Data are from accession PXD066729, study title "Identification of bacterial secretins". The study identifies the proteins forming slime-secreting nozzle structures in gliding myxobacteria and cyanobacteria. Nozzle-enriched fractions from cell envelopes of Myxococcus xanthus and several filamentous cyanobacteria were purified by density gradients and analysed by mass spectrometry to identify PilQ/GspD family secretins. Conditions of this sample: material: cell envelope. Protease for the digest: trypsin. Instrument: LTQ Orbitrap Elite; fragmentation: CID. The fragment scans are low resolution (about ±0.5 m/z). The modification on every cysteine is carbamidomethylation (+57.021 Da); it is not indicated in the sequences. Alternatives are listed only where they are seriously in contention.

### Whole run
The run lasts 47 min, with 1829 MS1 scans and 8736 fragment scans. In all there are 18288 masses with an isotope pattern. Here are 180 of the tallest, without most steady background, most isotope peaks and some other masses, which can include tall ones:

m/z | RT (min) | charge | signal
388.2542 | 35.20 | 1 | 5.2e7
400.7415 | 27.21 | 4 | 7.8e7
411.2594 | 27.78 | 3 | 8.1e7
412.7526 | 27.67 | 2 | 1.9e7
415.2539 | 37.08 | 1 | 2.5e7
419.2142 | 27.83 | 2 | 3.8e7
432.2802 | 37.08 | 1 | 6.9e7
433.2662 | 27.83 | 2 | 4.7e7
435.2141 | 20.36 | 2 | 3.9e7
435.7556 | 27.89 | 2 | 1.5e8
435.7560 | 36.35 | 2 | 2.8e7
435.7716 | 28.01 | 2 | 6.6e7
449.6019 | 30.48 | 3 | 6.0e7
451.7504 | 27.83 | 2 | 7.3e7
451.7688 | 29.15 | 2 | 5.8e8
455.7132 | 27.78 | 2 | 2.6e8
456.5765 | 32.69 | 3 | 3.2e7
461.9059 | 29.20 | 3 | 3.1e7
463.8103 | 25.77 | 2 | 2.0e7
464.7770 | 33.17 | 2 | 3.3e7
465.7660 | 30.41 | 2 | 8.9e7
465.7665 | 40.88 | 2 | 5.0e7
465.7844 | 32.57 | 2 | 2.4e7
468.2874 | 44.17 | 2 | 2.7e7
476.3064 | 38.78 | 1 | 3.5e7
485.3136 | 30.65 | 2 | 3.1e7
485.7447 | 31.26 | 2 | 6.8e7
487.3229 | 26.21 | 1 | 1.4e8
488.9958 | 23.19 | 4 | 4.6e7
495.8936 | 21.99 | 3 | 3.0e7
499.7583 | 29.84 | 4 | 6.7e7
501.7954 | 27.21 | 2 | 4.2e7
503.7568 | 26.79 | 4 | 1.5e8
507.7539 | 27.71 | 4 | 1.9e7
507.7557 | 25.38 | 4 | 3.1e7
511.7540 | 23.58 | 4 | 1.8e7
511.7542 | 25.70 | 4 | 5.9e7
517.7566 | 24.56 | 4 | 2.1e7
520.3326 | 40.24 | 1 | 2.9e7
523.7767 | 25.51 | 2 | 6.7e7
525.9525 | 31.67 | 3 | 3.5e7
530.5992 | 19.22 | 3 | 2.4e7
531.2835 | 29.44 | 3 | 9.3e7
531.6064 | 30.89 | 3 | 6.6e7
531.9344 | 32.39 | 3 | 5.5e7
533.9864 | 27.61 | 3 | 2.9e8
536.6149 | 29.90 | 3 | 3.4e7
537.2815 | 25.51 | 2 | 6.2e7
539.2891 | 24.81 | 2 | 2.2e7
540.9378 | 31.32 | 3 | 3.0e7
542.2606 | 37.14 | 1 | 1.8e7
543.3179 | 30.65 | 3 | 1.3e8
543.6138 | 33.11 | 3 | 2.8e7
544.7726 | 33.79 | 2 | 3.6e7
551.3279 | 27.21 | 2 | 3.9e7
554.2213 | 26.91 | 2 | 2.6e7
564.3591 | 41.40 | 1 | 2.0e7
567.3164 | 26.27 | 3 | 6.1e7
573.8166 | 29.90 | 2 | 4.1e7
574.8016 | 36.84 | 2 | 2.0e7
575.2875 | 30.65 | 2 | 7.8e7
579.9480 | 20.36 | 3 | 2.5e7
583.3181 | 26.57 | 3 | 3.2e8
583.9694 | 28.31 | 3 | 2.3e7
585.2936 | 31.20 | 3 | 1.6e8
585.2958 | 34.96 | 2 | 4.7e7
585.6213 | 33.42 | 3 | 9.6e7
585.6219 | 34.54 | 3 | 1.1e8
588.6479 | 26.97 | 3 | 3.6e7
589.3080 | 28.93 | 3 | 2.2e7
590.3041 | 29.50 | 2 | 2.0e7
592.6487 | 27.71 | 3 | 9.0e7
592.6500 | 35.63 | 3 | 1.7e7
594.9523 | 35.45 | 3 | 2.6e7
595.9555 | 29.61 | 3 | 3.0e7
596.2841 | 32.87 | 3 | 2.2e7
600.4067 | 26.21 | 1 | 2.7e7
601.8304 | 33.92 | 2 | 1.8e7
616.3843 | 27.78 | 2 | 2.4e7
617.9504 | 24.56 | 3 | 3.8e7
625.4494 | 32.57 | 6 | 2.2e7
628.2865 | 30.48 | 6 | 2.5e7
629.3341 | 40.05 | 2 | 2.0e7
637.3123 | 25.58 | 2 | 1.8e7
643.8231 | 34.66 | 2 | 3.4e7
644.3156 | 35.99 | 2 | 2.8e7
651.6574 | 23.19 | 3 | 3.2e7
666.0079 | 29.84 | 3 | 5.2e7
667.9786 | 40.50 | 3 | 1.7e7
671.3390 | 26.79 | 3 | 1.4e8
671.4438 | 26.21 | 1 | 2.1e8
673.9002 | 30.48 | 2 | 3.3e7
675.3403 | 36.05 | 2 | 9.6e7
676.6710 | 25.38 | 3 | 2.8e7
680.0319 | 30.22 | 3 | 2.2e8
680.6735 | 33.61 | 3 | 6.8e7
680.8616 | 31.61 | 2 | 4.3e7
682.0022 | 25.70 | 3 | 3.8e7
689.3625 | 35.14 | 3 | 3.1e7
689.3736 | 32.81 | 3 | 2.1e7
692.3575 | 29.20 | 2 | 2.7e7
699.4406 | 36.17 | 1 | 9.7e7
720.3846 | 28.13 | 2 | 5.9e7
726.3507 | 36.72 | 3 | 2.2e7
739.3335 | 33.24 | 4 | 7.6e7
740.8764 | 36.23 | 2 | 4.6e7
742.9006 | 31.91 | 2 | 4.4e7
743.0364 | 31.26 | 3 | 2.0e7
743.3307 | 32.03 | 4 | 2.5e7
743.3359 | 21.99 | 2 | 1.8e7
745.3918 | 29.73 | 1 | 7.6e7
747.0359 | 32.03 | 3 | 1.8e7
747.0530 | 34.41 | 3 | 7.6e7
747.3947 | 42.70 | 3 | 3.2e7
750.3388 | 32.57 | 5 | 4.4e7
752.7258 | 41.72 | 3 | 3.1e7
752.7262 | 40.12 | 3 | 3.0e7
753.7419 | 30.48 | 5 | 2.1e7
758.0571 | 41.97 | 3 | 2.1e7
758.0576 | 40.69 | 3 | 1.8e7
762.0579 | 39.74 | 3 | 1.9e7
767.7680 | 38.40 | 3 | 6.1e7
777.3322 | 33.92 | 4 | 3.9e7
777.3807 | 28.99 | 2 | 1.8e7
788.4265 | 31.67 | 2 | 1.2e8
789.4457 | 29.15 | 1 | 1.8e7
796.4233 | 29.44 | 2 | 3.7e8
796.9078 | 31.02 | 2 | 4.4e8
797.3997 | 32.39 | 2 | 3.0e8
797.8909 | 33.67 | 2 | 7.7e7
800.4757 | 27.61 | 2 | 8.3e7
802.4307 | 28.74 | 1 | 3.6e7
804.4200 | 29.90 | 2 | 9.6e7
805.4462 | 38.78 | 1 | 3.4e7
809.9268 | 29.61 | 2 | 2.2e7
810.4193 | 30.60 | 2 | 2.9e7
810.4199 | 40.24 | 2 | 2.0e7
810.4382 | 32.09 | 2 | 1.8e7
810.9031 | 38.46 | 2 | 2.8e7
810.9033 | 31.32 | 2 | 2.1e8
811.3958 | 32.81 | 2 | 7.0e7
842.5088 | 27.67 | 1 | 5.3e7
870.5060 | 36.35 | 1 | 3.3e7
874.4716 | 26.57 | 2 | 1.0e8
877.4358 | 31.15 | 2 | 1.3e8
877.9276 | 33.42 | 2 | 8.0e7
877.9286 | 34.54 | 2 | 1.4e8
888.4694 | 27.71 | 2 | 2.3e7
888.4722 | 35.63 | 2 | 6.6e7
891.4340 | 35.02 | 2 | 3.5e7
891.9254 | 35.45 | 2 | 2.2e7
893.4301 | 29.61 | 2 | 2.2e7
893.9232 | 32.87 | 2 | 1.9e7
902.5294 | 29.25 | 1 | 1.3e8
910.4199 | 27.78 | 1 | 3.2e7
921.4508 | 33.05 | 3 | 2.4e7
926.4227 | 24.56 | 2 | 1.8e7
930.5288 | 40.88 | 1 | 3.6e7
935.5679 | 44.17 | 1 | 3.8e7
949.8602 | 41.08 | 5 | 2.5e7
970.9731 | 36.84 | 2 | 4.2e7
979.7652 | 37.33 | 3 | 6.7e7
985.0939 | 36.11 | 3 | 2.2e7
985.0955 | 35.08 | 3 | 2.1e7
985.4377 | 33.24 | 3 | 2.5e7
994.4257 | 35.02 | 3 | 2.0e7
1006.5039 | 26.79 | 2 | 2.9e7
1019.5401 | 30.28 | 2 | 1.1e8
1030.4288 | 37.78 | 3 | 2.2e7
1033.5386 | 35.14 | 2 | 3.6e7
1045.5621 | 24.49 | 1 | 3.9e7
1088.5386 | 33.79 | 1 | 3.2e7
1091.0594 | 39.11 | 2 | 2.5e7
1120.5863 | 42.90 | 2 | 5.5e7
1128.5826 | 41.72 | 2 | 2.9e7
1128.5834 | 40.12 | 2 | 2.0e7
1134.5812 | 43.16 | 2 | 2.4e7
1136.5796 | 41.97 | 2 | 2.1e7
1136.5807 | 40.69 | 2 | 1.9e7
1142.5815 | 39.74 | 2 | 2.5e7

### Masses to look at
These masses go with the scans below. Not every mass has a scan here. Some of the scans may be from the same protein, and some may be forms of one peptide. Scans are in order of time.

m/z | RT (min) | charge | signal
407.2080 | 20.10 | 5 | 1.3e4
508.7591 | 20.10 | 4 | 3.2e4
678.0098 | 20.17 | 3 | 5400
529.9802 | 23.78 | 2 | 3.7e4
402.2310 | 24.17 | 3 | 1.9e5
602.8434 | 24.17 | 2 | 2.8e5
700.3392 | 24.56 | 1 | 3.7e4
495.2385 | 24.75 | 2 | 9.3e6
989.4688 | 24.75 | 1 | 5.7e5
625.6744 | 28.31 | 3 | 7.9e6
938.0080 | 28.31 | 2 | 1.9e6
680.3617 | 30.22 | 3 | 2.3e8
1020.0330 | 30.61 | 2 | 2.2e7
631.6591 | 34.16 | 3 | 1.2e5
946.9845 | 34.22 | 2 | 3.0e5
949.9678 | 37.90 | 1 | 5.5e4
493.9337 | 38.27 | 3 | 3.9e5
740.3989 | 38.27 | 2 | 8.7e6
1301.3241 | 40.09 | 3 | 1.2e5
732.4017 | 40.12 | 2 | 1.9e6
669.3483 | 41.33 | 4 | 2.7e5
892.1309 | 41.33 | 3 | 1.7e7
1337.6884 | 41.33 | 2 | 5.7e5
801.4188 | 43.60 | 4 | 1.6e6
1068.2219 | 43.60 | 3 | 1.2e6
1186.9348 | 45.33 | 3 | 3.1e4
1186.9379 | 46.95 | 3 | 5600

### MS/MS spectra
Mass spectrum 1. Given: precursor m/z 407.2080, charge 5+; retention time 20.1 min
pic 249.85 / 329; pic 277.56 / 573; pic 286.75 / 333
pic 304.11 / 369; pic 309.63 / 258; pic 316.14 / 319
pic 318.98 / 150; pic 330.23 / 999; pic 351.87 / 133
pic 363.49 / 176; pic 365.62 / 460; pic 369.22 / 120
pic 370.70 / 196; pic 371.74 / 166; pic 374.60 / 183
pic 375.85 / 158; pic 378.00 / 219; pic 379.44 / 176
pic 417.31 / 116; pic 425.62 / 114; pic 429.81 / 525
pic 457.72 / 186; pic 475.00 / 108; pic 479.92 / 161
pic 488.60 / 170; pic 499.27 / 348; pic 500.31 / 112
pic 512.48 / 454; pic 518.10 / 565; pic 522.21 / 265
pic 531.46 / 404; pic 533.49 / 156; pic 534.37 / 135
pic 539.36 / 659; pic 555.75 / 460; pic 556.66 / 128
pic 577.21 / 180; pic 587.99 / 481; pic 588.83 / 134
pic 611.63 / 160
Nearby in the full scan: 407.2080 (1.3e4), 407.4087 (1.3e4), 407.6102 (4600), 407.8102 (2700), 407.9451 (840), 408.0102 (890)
Peptide candidates:
1. HRVEHAQIM(+15.99)RPEDIER [0.99]
Fragment ions: 330.23 [b5^2] | 429.81 [b7^2] | 587.99 [y9^2] | 531.46 [y8^2] | 304.11 [y2] | 522.21 [b4] | 417.31 [y3]

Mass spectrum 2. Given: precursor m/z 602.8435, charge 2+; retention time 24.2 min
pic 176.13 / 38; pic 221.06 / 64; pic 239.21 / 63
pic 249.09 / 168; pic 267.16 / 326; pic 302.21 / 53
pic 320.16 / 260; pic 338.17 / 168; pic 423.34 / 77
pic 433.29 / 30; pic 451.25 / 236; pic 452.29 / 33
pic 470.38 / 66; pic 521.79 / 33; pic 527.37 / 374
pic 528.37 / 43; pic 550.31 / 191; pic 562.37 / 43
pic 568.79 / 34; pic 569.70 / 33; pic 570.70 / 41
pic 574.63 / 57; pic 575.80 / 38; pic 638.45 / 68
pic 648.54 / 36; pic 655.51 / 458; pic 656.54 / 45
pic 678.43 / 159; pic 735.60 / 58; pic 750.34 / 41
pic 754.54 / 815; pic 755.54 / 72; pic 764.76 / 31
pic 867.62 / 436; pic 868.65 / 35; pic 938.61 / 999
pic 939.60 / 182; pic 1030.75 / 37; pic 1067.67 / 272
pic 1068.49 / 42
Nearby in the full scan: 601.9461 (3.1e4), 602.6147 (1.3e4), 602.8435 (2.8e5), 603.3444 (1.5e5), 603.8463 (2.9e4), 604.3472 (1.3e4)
Peptide candidates:
1. HEAIVQGPVVR [0.99]
Fragment ions: 938.61 [y9] | 754.54 [y7] | 655.51 [y6] | 867.62 [y8] | 527.37 [y5] | 267.16 [b2] | 1067.67 [y10] | 320.16 [b3-H2O] | 451.25 [b4] | 550.31 [b5] | 939.60 [y9 M+1] | 338.17 [b3] | 249.09 [b2-H2O] | 678.43 [b6] | 423.34 [a4] | 755.54 [y7 M+1] | 638.45 [y6-NH3] | 470.38 [y4] | 239.21 [a2] | 656.54 [y6 M+1] | 528.37 [y5 M+1] | 1068.49 [y10 M+1] | 1030.75 [b10] | 868.65 [y8 M+1] | 433.29 [b4-H2O]

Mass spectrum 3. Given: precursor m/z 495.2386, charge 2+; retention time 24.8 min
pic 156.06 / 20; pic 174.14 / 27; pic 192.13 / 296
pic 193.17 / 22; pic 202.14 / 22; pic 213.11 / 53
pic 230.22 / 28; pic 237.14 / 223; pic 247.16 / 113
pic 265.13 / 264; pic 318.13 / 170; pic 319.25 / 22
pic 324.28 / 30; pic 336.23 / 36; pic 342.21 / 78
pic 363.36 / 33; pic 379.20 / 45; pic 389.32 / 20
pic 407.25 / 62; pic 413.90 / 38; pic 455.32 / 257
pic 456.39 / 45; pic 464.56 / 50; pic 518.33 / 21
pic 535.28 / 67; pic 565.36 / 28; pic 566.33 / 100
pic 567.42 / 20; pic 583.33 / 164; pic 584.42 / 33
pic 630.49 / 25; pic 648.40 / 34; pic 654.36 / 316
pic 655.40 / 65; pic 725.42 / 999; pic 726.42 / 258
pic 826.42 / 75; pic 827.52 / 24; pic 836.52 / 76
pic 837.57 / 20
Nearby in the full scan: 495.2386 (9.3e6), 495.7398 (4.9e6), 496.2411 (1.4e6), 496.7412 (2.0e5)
Peptide candidates:
1. YTAAQLEGH [0.99]
Fragment ions: 725.42 [y7] | 654.36 [y6] | 265.13 [b2] | 726.42 [y7 M+1] | 455.32 [y4] | 237.14 [a2] | 318.13 [b3-H2O] | 583.33 [y5] | 247.16 [b2-H2O] | 566.33 [y5-NH3] | 342.21 [y3] | 826.42 [y8] | 535.28 [b5] | 655.40 [y6 M+1] | 407.25 [b4] | 213.11 [y2] | 379.20 [a4] | 456.39 [y4 M+1] | 413.90 [y8^2] | 336.23 [b3] | 648.40 [b6] | 584.42 [y5 M+1] | 363.36 [y7^2] | 565.36 [y5-H2O] | 630.49 [b6-H2O] | 827.52 [y8 M+1] | 518.33 [b5-NH3] | 389.32 [b4-H2O] | 156.06 [y1] | 567.42 [y5-NH3 M+1]

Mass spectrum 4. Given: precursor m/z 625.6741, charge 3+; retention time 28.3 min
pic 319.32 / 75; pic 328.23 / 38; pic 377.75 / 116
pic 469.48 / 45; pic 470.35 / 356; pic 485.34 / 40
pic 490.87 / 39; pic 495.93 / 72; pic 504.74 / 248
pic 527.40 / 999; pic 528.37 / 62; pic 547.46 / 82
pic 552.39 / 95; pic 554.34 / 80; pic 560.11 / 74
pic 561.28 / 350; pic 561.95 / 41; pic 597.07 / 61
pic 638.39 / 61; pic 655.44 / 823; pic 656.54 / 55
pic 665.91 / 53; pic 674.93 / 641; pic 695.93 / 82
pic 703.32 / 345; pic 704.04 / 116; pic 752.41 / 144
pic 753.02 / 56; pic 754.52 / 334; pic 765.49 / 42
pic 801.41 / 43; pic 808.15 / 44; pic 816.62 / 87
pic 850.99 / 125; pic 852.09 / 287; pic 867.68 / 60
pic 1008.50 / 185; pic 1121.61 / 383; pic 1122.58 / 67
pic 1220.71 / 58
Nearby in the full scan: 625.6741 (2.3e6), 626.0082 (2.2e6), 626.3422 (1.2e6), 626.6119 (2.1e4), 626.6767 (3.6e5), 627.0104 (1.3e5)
Compared with scan 2, this peptide measures about 670.33 Da heavier. The peaks in common include scan 2's y4, y5, y6, y7 and y8. Shifted by that mass: that scan's b3 to 1008.50 (b10 here), b4 to 1121.61 (b11 here), b5 to 1220.71 (b12 here).
Peptide candidates:
1. TAAQLEGHEAIVQGPVVR [0.99]
Fragment ions: 527.40 [y5] | 655.44 [y6] | 674.93 [b13^2] | 1121.61 [b11] | 470.35 [y4] | 561.28 [b11^2] | 703.32 [b14^2] | 754.52 [y7] | 852.09 [y16^2] | 504.74 [b10^2] | 1008.50 [b10] | 850.99 [b17^2] | 377.75 [y7^2] | 552.39 [b11-H2O^2] | 816.62 [y15^2] | 695.93 [y13^2] | 1122.58 [b11 M+1] | 528.37 [y5 M+1] | 638.39 [y6-NH3] | 867.68 [y8] | 1220.71 [b12] | 656.54 [y6 M+1] | 665.91 [b13-H2O^2] | 469.48 [b9^2] | 801.41 [b16^2] | 485.34 [b5] | 328.23 [y6^2]

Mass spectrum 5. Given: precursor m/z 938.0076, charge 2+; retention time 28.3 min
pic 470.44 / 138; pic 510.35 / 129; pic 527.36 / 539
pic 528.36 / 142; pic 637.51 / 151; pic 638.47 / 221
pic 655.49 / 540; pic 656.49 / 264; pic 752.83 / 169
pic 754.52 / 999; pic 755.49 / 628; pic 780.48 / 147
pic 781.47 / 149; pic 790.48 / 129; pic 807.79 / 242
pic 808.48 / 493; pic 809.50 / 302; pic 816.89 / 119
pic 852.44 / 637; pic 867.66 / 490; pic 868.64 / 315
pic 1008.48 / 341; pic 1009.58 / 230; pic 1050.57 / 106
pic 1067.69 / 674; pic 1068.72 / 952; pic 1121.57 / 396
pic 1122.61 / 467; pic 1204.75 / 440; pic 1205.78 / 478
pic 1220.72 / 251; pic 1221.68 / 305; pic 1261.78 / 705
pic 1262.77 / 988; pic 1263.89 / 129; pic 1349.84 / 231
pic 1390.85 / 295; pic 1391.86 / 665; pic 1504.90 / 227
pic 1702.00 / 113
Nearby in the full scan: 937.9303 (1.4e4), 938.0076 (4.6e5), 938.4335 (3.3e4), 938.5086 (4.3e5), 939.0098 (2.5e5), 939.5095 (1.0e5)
Same neutral mass as scan 4, in a different charge state and at about the same time. The peaks in common include scan 4's b12, y4, y5, y6, y7, y8, y15^2 and y16^2.
Peptide candidates:
1. TAAQLEGHEAIVQGPVVR [0.99]
Fragment ions: 754.52 [y7] | 1261.78 [y12] | 1067.69 [y10] | 852.44 [y16^2] | 755.49 [y7 M+1] | 655.49 [y6] | 527.36 [y5] | 808.48 [b8] | 867.66 [y8] | 1204.75 [y11] | 1121.57 [b11] | 1008.48 [b10] | 868.64 [y8 M+1] | 809.50 [b8 M+1] | 1390.85 [y13] | 656.49 [y6 M+1] | 1220.72 [b12] | 807.79 [y15-H2O^2] | 1009.58 [b10 M+1] | 638.47 [y6-NH3] | 752.83 [y14^2] | 637.51 [y6-H2O] | 780.48 [a8] | 528.36 [y5 M+1] | 470.44 [y4] | 510.35 [y5-NH3] | 790.48 [b8-H2O] | 816.89 [y15^2] | 1050.57 [y10-NH3]

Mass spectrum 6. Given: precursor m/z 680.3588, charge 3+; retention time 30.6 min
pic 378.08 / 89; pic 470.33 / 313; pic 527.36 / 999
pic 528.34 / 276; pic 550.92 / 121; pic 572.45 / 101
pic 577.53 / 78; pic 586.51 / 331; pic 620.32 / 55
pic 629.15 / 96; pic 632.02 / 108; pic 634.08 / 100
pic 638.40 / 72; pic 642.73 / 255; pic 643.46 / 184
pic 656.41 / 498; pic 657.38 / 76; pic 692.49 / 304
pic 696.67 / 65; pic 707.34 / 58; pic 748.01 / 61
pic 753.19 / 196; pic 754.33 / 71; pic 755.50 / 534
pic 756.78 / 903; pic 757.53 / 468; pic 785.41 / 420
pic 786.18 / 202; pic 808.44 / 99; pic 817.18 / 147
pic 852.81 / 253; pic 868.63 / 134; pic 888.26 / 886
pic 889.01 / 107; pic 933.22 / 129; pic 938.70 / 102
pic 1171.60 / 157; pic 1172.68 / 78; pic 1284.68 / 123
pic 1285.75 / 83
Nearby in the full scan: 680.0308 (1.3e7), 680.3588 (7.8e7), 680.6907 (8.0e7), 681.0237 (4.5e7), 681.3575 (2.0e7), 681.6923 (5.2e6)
Against scan 5, this peptide measures about 164.05 Da heavier. The peaks in common include scan 5's y4, y5, y14^2, y15^2 and y16^2.
Peptide candidates:
1. YTAAQLEGHEAIVQ(+0.98)GPVVR [0.98]
Fragment ions: 527.36 [y5] | 756.78 [b14^2] | 888.26 [y17^2] | 755.50 [y7] | 656.41 [y6] | 785.41 [b15^2] | 586.51 [b11^2] | 470.33 [y4] | 692.49 [b13^2] | 528.34 [y5 M+1] | 642.73 [b12^2] | 852.81 [y16^2] | 753.19 [y14^2] | 1171.60 [b11] | 817.18 [y15^2] | 868.63 [y8] | 933.22 [b18^2] | 1284.68 [b12] | 550.92 [b10^2] | 632.02 [y12^2] | 938.70 [y18^2] | 634.08 [b12-H2O^2] | 1285.75 [b12 M+1] | 1172.68 [b11 M+1] | 577.53 [b11-H2O^2] | 657.38 [y6 M+1] | 638.40 [y6-H2O] | 696.67 [y13^2] | 748.01 [b14-H2O^2]

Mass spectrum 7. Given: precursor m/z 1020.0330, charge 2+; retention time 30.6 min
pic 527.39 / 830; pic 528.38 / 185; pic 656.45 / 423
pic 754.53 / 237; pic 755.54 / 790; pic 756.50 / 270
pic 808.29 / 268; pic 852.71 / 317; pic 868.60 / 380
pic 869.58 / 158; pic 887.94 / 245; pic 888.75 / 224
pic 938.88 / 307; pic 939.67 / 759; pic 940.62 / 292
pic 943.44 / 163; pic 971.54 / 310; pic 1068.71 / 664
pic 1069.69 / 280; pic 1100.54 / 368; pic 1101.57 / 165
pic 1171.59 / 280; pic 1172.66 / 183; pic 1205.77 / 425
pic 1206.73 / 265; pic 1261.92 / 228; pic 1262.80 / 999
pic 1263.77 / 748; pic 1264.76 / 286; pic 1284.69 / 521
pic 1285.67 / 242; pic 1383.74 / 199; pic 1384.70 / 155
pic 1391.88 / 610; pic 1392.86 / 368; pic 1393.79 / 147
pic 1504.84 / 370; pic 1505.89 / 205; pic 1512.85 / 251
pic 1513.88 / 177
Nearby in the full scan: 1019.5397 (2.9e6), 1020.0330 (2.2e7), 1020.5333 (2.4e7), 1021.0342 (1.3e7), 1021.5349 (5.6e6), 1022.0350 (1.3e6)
The same neutral mass as scan 6, in a different charge state and at about the same time. Recurring here: that scan's b12, y5, y6, y7, y8, y16^2, y17^2 and y18^2.
Peptide candidates:
1. YTAAQLEGHEAIVQ(+0.98)GPVVR [0.98]
Fragment ions: 1262.80 [y12] | 527.39 [y5] | 755.54 [y7] | 939.67 [y9] | 1263.77 [y12 M+1] | 1068.71 [y10] | 1391.88 [y13] | 1284.69 [b12] | 1205.77 [y11] | 656.45 [y6] | 868.60 [y8] | 1504.84 [y14] | 1100.54 [b10] | 1392.86 [y13 M+1] | 852.71 [y16^2] | 971.54 [b9] | 938.88 [y18^2] | 940.62 [y9 M+1] | 1171.59 [b11] | 1069.69 [y10 M+1] | 756.50 [y7 M+1] | 1206.73 [y11 M+1] | 1512.85 [b14] | 887.94 [y17^2] | 1285.67 [b12 M+1] | 1505.89 [y14 M+1] | 1383.74 [b13] | 528.38 [y5 M+1] | 1172.66 [b11 M+1] | 1513.88 [b14 M+1] | 1101.57 [b10 M+1] | 869.58 [y8 M+1] | 1384.70 [b13 M+1]

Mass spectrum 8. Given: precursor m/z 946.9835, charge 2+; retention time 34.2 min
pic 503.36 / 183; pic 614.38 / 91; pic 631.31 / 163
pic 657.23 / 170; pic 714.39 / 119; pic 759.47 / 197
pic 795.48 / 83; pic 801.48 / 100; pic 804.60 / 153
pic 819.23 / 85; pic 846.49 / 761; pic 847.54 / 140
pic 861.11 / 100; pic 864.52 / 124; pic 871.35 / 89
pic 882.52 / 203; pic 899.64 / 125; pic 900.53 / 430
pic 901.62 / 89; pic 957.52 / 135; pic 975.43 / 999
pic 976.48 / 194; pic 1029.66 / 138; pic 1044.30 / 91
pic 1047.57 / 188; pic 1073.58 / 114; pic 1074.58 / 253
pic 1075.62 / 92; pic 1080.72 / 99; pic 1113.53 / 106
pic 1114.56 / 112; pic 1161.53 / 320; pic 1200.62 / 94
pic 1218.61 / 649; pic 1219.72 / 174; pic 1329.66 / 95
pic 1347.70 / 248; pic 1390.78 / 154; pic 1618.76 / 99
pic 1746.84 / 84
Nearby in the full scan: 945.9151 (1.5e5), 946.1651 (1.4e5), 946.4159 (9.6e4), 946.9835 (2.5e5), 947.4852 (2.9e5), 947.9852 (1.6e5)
Peptide candidates:
1. ATIFLEGSVESQQDLQK [0.99]
Fragment ions: 975.43 [y8] | 846.49 [y7] | 1218.61 [y11] | 900.53 [b9-H2O] | 1161.53 [y10] | 1074.58 [y9] | 1347.70 [y12] | 759.47 [y6] | 976.48 [y8 M+1] | 1047.57 [b10] | 503.36 [y4] | 1219.72 [y11 M+1] | 631.31 [y5] | 1390.78 [b13] | 804.60 [y14^2] | 847.54 [y7 M+1] | 957.52 [y8-H2O] | 714.39 [b7-H2O] | 801.48 [b8-H2O] | 861.11 [y15^2] | 1618.76 [b15] | 1329.66 [y12-H2O] | 1200.62 [y11-H2O] | 1075.62 [y9 M+1] | 614.38 [y5-NH3] | 901.62 [b9-H2O M+1] | 1746.84 [b16] | 795.48 [y14-H2O^2]

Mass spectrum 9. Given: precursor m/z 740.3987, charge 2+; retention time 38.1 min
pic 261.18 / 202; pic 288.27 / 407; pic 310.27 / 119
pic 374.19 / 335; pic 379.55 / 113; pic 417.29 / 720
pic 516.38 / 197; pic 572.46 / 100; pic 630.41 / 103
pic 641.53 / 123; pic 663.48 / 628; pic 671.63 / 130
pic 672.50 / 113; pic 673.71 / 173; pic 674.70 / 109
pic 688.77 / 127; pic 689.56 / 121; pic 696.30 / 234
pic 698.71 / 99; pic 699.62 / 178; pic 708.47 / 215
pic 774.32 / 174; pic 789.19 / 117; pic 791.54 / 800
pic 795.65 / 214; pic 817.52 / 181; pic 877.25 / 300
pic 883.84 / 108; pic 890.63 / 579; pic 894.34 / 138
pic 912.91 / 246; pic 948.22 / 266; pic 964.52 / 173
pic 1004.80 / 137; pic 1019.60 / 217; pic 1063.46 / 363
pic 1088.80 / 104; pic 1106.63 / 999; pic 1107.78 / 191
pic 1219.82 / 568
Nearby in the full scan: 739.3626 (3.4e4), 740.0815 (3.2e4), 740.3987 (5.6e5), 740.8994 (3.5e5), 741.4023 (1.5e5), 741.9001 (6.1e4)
Peptide candidates:
1. M(+15.99)ILSEVQFVEIR [0.99]
Fragment ions: 1106.63 [y9] | 791.54 [y6] | 417.29 [y3] | 663.48 [y5] | 890.63 [y7] | 1219.82 [y10] | 288.27 [y2] | 1063.46 [b9] | 374.19 [b3] | 1019.60 [y8] | 261.18 [b2] | 516.38 [y4] | 1107.78 [y9 M+1] | 817.52 [b7] | 964.52 [b8] | 572.46 [b5-H2O]

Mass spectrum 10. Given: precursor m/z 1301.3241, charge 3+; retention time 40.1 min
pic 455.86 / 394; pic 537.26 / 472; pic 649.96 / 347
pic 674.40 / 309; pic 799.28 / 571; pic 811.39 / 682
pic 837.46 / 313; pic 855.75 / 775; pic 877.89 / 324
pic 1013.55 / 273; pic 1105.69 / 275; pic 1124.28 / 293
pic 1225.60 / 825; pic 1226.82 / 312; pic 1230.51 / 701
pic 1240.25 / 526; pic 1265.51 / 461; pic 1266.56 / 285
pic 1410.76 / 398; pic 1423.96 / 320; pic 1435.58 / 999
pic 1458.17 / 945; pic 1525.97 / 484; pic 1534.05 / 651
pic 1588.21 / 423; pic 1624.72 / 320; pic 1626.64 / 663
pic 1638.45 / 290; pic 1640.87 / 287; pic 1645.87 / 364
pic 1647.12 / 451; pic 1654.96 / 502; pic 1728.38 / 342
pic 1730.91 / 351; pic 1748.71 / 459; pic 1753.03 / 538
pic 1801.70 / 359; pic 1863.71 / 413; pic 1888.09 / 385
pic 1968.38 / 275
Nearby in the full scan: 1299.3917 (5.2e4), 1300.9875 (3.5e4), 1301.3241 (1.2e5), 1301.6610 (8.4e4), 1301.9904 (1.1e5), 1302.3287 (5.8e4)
Peptide candidates:
1. VLHVGSGSLGAQNIQALLLM(+15.99)QTQDGQPDTTFAPEGYK picked at isotope +1 [0.85]
2. anything else [0.15]
Fragment ions: 1225.60 [y11] | 1230.51 [y35^3] | 811.39 [y7] | 1626.64 [y30^2] | 1654.96 [y31^2 or b32^2] | 1525.97 [y14 or y28^2] | 1410.76 [y13] | 1645.87 [b17] | 877.89 [y16^2] | 1124.28 [b22^2] | 1013.55 [y9]

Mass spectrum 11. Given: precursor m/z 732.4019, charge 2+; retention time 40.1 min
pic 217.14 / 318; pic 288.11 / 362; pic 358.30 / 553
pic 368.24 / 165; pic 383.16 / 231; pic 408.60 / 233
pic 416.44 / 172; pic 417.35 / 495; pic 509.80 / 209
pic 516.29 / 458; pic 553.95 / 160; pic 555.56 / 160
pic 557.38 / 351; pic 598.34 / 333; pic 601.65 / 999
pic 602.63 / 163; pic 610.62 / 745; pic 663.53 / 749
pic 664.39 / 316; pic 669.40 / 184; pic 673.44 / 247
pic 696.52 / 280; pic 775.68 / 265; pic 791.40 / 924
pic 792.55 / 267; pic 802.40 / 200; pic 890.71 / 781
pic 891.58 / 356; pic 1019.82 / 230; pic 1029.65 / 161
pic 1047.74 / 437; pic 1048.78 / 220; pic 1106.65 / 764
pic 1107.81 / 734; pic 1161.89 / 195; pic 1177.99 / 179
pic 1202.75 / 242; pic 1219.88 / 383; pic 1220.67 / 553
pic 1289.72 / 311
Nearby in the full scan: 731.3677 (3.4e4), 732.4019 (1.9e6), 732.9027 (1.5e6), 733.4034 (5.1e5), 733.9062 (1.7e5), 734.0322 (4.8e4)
Compared with scan 9, this peptide measures about 15.99 Da lighter. Shared peaks include scan 9's y3, y4, y5, y6, y7, y8, y9 and y10. Moved by the same mass: scan 9's b3 to 358.30, b9 to 1047.74.
Peptide candidates:
1. MILSEVQFVEIR [0.99]
Fragment ions: 791.40 [y6] | 890.71 [y7] | 1106.65 [y9] | 663.53 [y5] | 610.62 [y10^2] | 358.30 [b3] | 417.35 [y3] | 516.29 [y4] | 1047.74 [b9] | 1219.88 [y10] | 288.11 [y2] | 891.58 [y7 M+1] | 217.14 [a2] | 664.39 [y5 M+1] | 1289.72 [b11] | 792.55 [y6 M+1] | 673.44 [b6] | 1202.75 [y10-NH3] | 1019.82 [y8] | 1048.78 [b9 M+1] | 1029.65 [b9-H2O] | 553.95 [y9^2]

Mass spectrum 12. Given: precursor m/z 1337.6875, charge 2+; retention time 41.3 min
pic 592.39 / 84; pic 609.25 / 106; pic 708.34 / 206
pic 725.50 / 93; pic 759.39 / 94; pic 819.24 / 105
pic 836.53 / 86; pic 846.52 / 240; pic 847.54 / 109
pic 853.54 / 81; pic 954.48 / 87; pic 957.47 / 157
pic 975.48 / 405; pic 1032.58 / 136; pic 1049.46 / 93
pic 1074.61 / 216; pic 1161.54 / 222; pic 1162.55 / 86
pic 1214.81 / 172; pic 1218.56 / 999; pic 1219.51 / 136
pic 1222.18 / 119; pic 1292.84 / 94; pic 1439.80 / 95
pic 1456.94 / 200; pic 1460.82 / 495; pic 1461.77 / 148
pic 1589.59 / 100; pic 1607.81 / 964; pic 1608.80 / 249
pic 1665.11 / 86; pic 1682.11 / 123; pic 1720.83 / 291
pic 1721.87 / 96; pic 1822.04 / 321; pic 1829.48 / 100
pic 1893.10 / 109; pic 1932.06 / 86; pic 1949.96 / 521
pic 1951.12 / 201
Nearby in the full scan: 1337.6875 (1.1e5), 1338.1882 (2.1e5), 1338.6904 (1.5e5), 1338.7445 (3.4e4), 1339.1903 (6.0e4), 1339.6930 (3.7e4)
Relative to scan 8, the neutral mass is about 781.41 Da heavier. Recurring here: that scan's y6, y7, y8, y9, y10 and y11.
Peptide candidates:
1. NVQANVVGATIFLEGSVESQQDLQK [0.99]
Fragment ions: 1218.56 [y11] | 1607.81 [y14] | 1949.96 [y18] | 1460.82 [y13] | 975.48 [y8] | 1822.04 [y16] | 1720.83 [y15] | 1608.80 [y14 M+1] | 846.52 [y7] | 1161.54 [y10] | 1074.61 [y9] | 708.34 [b7-NH3] | 1951.12 [y18 M+1] | 1456.94 [b14] | 1214.81 [b12] | 957.47 [y8-H2O] | 1461.77 [y13 M+1] | 1219.51 [y11 M+1] | 1682.11 [b17-H2O] | 1222.18 [y23-H2O^2] | 847.54 [y7 M+1] | 1893.10 [y17] | 609.25 [b6-NH3] | 1721.87 [y15 M+1] | 1439.80 [b14-NH3] | 759.39 [y6] | 725.50 [b7] | 1049.46 [b11-H2O] | 954.48 [b10] | 836.53 [b9-NH3] | 1162.55 [y10 M+1] | 1932.06 [y18-H2O] | 853.54 [b9]

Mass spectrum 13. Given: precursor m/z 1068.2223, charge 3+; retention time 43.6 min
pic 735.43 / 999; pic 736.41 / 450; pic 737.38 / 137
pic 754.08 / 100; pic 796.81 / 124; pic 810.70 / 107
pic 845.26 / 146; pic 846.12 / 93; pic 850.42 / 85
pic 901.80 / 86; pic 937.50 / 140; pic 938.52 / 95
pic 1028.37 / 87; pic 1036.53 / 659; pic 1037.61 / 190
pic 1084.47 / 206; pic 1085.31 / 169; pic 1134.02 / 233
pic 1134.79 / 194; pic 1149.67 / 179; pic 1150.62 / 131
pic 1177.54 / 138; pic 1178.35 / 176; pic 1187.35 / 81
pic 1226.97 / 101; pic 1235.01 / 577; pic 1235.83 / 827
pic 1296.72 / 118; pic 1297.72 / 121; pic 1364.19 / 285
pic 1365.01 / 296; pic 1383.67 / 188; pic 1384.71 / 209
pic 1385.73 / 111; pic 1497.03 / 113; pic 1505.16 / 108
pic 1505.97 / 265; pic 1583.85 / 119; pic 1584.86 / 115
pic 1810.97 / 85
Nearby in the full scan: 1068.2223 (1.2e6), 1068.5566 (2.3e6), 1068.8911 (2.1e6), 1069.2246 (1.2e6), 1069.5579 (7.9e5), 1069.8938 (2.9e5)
Peptide candidates:
1. PPPNAPPPLINHFGGISISFIVSDPWYNR [0.90]
Fragment ions: 735.43 [y5] | 1036.53 [y8] | 1235.01 [b24^2] | 736.41 [y5 M+1] | 1364.19 [y24^2] | 1505.97 [b28-H2O^2] | 1134.02 [b22^2] | 1084.47 [b21^2] | 1037.61 [y8 M+1] | 1383.67 [y11] | 1149.67 [y9] | 937.50 [y7] | 1177.54 [b23^2] | 1150.62 [y9 M+1] | 1297.72 [y10 M+1] | 1583.85 [y13] | 1296.72 [y10] | 1584.86 [y13 M+1] | 1505.16 [y27^2] | 810.70 [b16^2] | 754.08 [b15^2] | 938.52 [y7 M+1] | 901.80 [b18-H2O^2] | 850.42 [y6] | 1810.97 [y16]

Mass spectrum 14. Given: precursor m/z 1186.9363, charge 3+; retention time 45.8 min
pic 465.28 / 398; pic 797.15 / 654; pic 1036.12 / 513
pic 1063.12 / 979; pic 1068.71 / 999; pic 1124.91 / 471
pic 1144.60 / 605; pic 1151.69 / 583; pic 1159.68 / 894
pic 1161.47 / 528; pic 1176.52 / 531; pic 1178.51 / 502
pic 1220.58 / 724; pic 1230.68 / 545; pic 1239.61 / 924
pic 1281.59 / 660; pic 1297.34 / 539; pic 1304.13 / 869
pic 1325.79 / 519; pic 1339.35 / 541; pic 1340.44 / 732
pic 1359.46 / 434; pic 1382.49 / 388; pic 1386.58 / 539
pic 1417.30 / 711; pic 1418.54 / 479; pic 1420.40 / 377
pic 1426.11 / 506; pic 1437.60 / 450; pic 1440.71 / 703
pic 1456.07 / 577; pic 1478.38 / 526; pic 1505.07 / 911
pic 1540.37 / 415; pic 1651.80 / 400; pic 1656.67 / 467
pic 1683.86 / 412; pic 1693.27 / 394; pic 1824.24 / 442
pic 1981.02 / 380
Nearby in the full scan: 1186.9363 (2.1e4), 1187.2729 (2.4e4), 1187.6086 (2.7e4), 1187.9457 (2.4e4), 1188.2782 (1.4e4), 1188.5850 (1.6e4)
Peptide candidates: unidentified

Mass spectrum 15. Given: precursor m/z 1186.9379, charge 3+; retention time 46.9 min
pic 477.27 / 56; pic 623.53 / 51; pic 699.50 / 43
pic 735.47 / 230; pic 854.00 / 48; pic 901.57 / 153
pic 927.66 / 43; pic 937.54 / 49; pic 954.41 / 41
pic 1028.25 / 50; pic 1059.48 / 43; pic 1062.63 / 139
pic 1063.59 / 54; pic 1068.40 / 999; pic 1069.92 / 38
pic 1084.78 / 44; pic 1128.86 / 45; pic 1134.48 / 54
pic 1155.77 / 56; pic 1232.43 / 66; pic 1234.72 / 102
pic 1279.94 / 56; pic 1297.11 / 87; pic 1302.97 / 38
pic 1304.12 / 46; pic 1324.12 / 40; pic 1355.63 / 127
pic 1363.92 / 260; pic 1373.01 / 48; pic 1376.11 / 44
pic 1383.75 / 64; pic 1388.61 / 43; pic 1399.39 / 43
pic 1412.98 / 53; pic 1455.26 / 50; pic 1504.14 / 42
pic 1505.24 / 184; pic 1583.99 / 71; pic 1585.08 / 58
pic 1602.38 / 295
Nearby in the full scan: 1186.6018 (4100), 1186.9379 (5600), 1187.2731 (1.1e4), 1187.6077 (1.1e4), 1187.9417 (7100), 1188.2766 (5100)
Against scan 13, the neutral mass is about 356.15 Da heavier. Recurring here: that scan's y5, y7, y11, y24^2 and y27^2. Shifted by that mass, divided by the ion's charge: that scan's b23^2 to 1355.63 (b26^2 here), b24^2 to 1412.98 (b27^2 here).
Peptide candidates:
1. QLDPPPNAPPPLINHFGGISISFIVSDPWYNR [0.90]
Fragment ions: 1068.40 [y29^3] | 1363.92 [y24^2] | 735.47 [y5] | 1505.24 [y27^2] | 1062.63 [y29-H2O^3 or y29-NH3^3] | 1355.63 [b26^2] | 1383.75 [y11] | 1412.98 [b27^2] | 937.54 [y7] | 1399.39 [y25^2] | 1302.97 [b25-H2O^2]

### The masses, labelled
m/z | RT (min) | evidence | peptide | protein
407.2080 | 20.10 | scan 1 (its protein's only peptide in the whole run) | HRVEHAQIM(+15.99)RPEDIER | Lipoprotein (Q1DEJ6) (rests on one peptide)
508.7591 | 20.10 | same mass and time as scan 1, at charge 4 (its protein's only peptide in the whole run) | HRVEHAQIM(+15.99)RPEDIER | Lipoprotein (Q1DEJ6) (rests on one peptide)
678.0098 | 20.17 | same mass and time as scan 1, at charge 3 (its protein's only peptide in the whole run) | HRVEHAQIM(+15.99)RPEDIER | Lipoprotein (Q1DEJ6) (rests on one peptide)
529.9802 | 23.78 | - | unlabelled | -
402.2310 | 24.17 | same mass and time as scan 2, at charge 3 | HEAIVQGPVVR | Lipoprotein (Q1D8U6)
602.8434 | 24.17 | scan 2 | HEAIVQGPVVR | Lipoprotein (Q1D8U6)
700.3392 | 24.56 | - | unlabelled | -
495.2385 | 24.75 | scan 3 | YTAAQLEGH | Lipoprotein (Q1D8U6)
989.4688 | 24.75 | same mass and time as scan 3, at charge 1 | YTAAQLEGH | Lipoprotein (Q1D8U6)
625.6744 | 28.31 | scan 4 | TAAQLEGHEAIVQGPVVR | Lipoprotein (Q1D8U6)
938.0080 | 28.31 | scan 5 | TAAQLEGHEAIVQGPVVR | Lipoprotein (Q1D8U6)
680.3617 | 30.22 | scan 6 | YTAAQLEGHEAIVQ(+0.98)GPVVR | Lipoprotein (Q1D8U6)
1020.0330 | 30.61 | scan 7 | YTAAQLEGHEAIVQ(+0.98)GPVVR | Lipoprotein (Q1D8U6)
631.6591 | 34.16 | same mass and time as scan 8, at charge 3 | ATIFLEGSVESQQDLQK | Protein transporter, outer bacterial membrane secretin (Secretin) family (Q1D7R4)
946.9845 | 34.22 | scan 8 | ATIFLEGSVESQQDLQK | Protein transporter, outer bacterial membrane secretin (Secretin) family (Q1D7R4)
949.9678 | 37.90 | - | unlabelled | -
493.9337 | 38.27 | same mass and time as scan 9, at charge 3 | M(+15.99)ILSEVQFVEIR | Protein transporter, outer bacterial membrane secretin (Secretin) family (Q1D7R4)
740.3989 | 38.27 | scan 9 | M(+15.99)ILSEVQFVEIR | Protein transporter, outer bacterial membrane secretin (Secretin) family (Q1D7R4)
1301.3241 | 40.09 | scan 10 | VLHVGSGSLGAQNIQALLLM(+15.99)QTQDGQPDTTFAPEGYK picked at isotope +1 | Conserved domain protein (Q1D2E4)
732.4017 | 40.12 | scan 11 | MILSEVQFVEIR | Protein transporter, outer bacterial membrane secretin (Secretin) family (Q1D7R4)
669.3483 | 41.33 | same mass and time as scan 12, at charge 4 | NVQANVVGATIFLEGSVESQQDLQK | Protein transporter, outer bacterial membrane secretin (Secretin) family (Q1D7R4)
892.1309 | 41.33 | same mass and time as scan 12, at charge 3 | NVQANVVGATIFLEGSVESQQDLQK | Protein transporter, outer bacterial membrane secretin (Secretin) family (Q1D7R4)
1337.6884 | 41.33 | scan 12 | NVQANVVGATIFLEGSVESQQDLQK | Protein transporter, outer bacterial membrane secretin (Secretin) family (Q1D7R4)
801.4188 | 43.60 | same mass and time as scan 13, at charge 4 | PPPNAPPPLINHFGGISISFIVSDPWYNR | Lipoprotein (Q1D8U6)
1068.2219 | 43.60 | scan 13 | PPPNAPPPLINHFGGISISFIVSDPWYNR | Lipoprotein (Q1D8U6)
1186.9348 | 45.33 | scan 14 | unlabelled | -
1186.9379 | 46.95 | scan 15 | QLDPPPNAPPPLINHFGGISISFIVSDPWYNR | Lipoprotein (Q1D8U6)

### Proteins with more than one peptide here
- Scans 2, 3, 4, 5, 6, 7, 13 and 15: 6 peptides of Lipoprotein (MXAN_2710, Q1D8U6, Myxococcus xanthus). These scans cover residues 407-438 and 509-527 of its 531 residues.
- Scans 8, 9, 11 and 12: 3 peptides of Protein transporter, outer bacterial membrane secretin (Secretin) family (MXAN_3106, Q1D7R4, Myxococcus xanthus). These scans cover residues 180-204 and 227-238 of its 482 residues.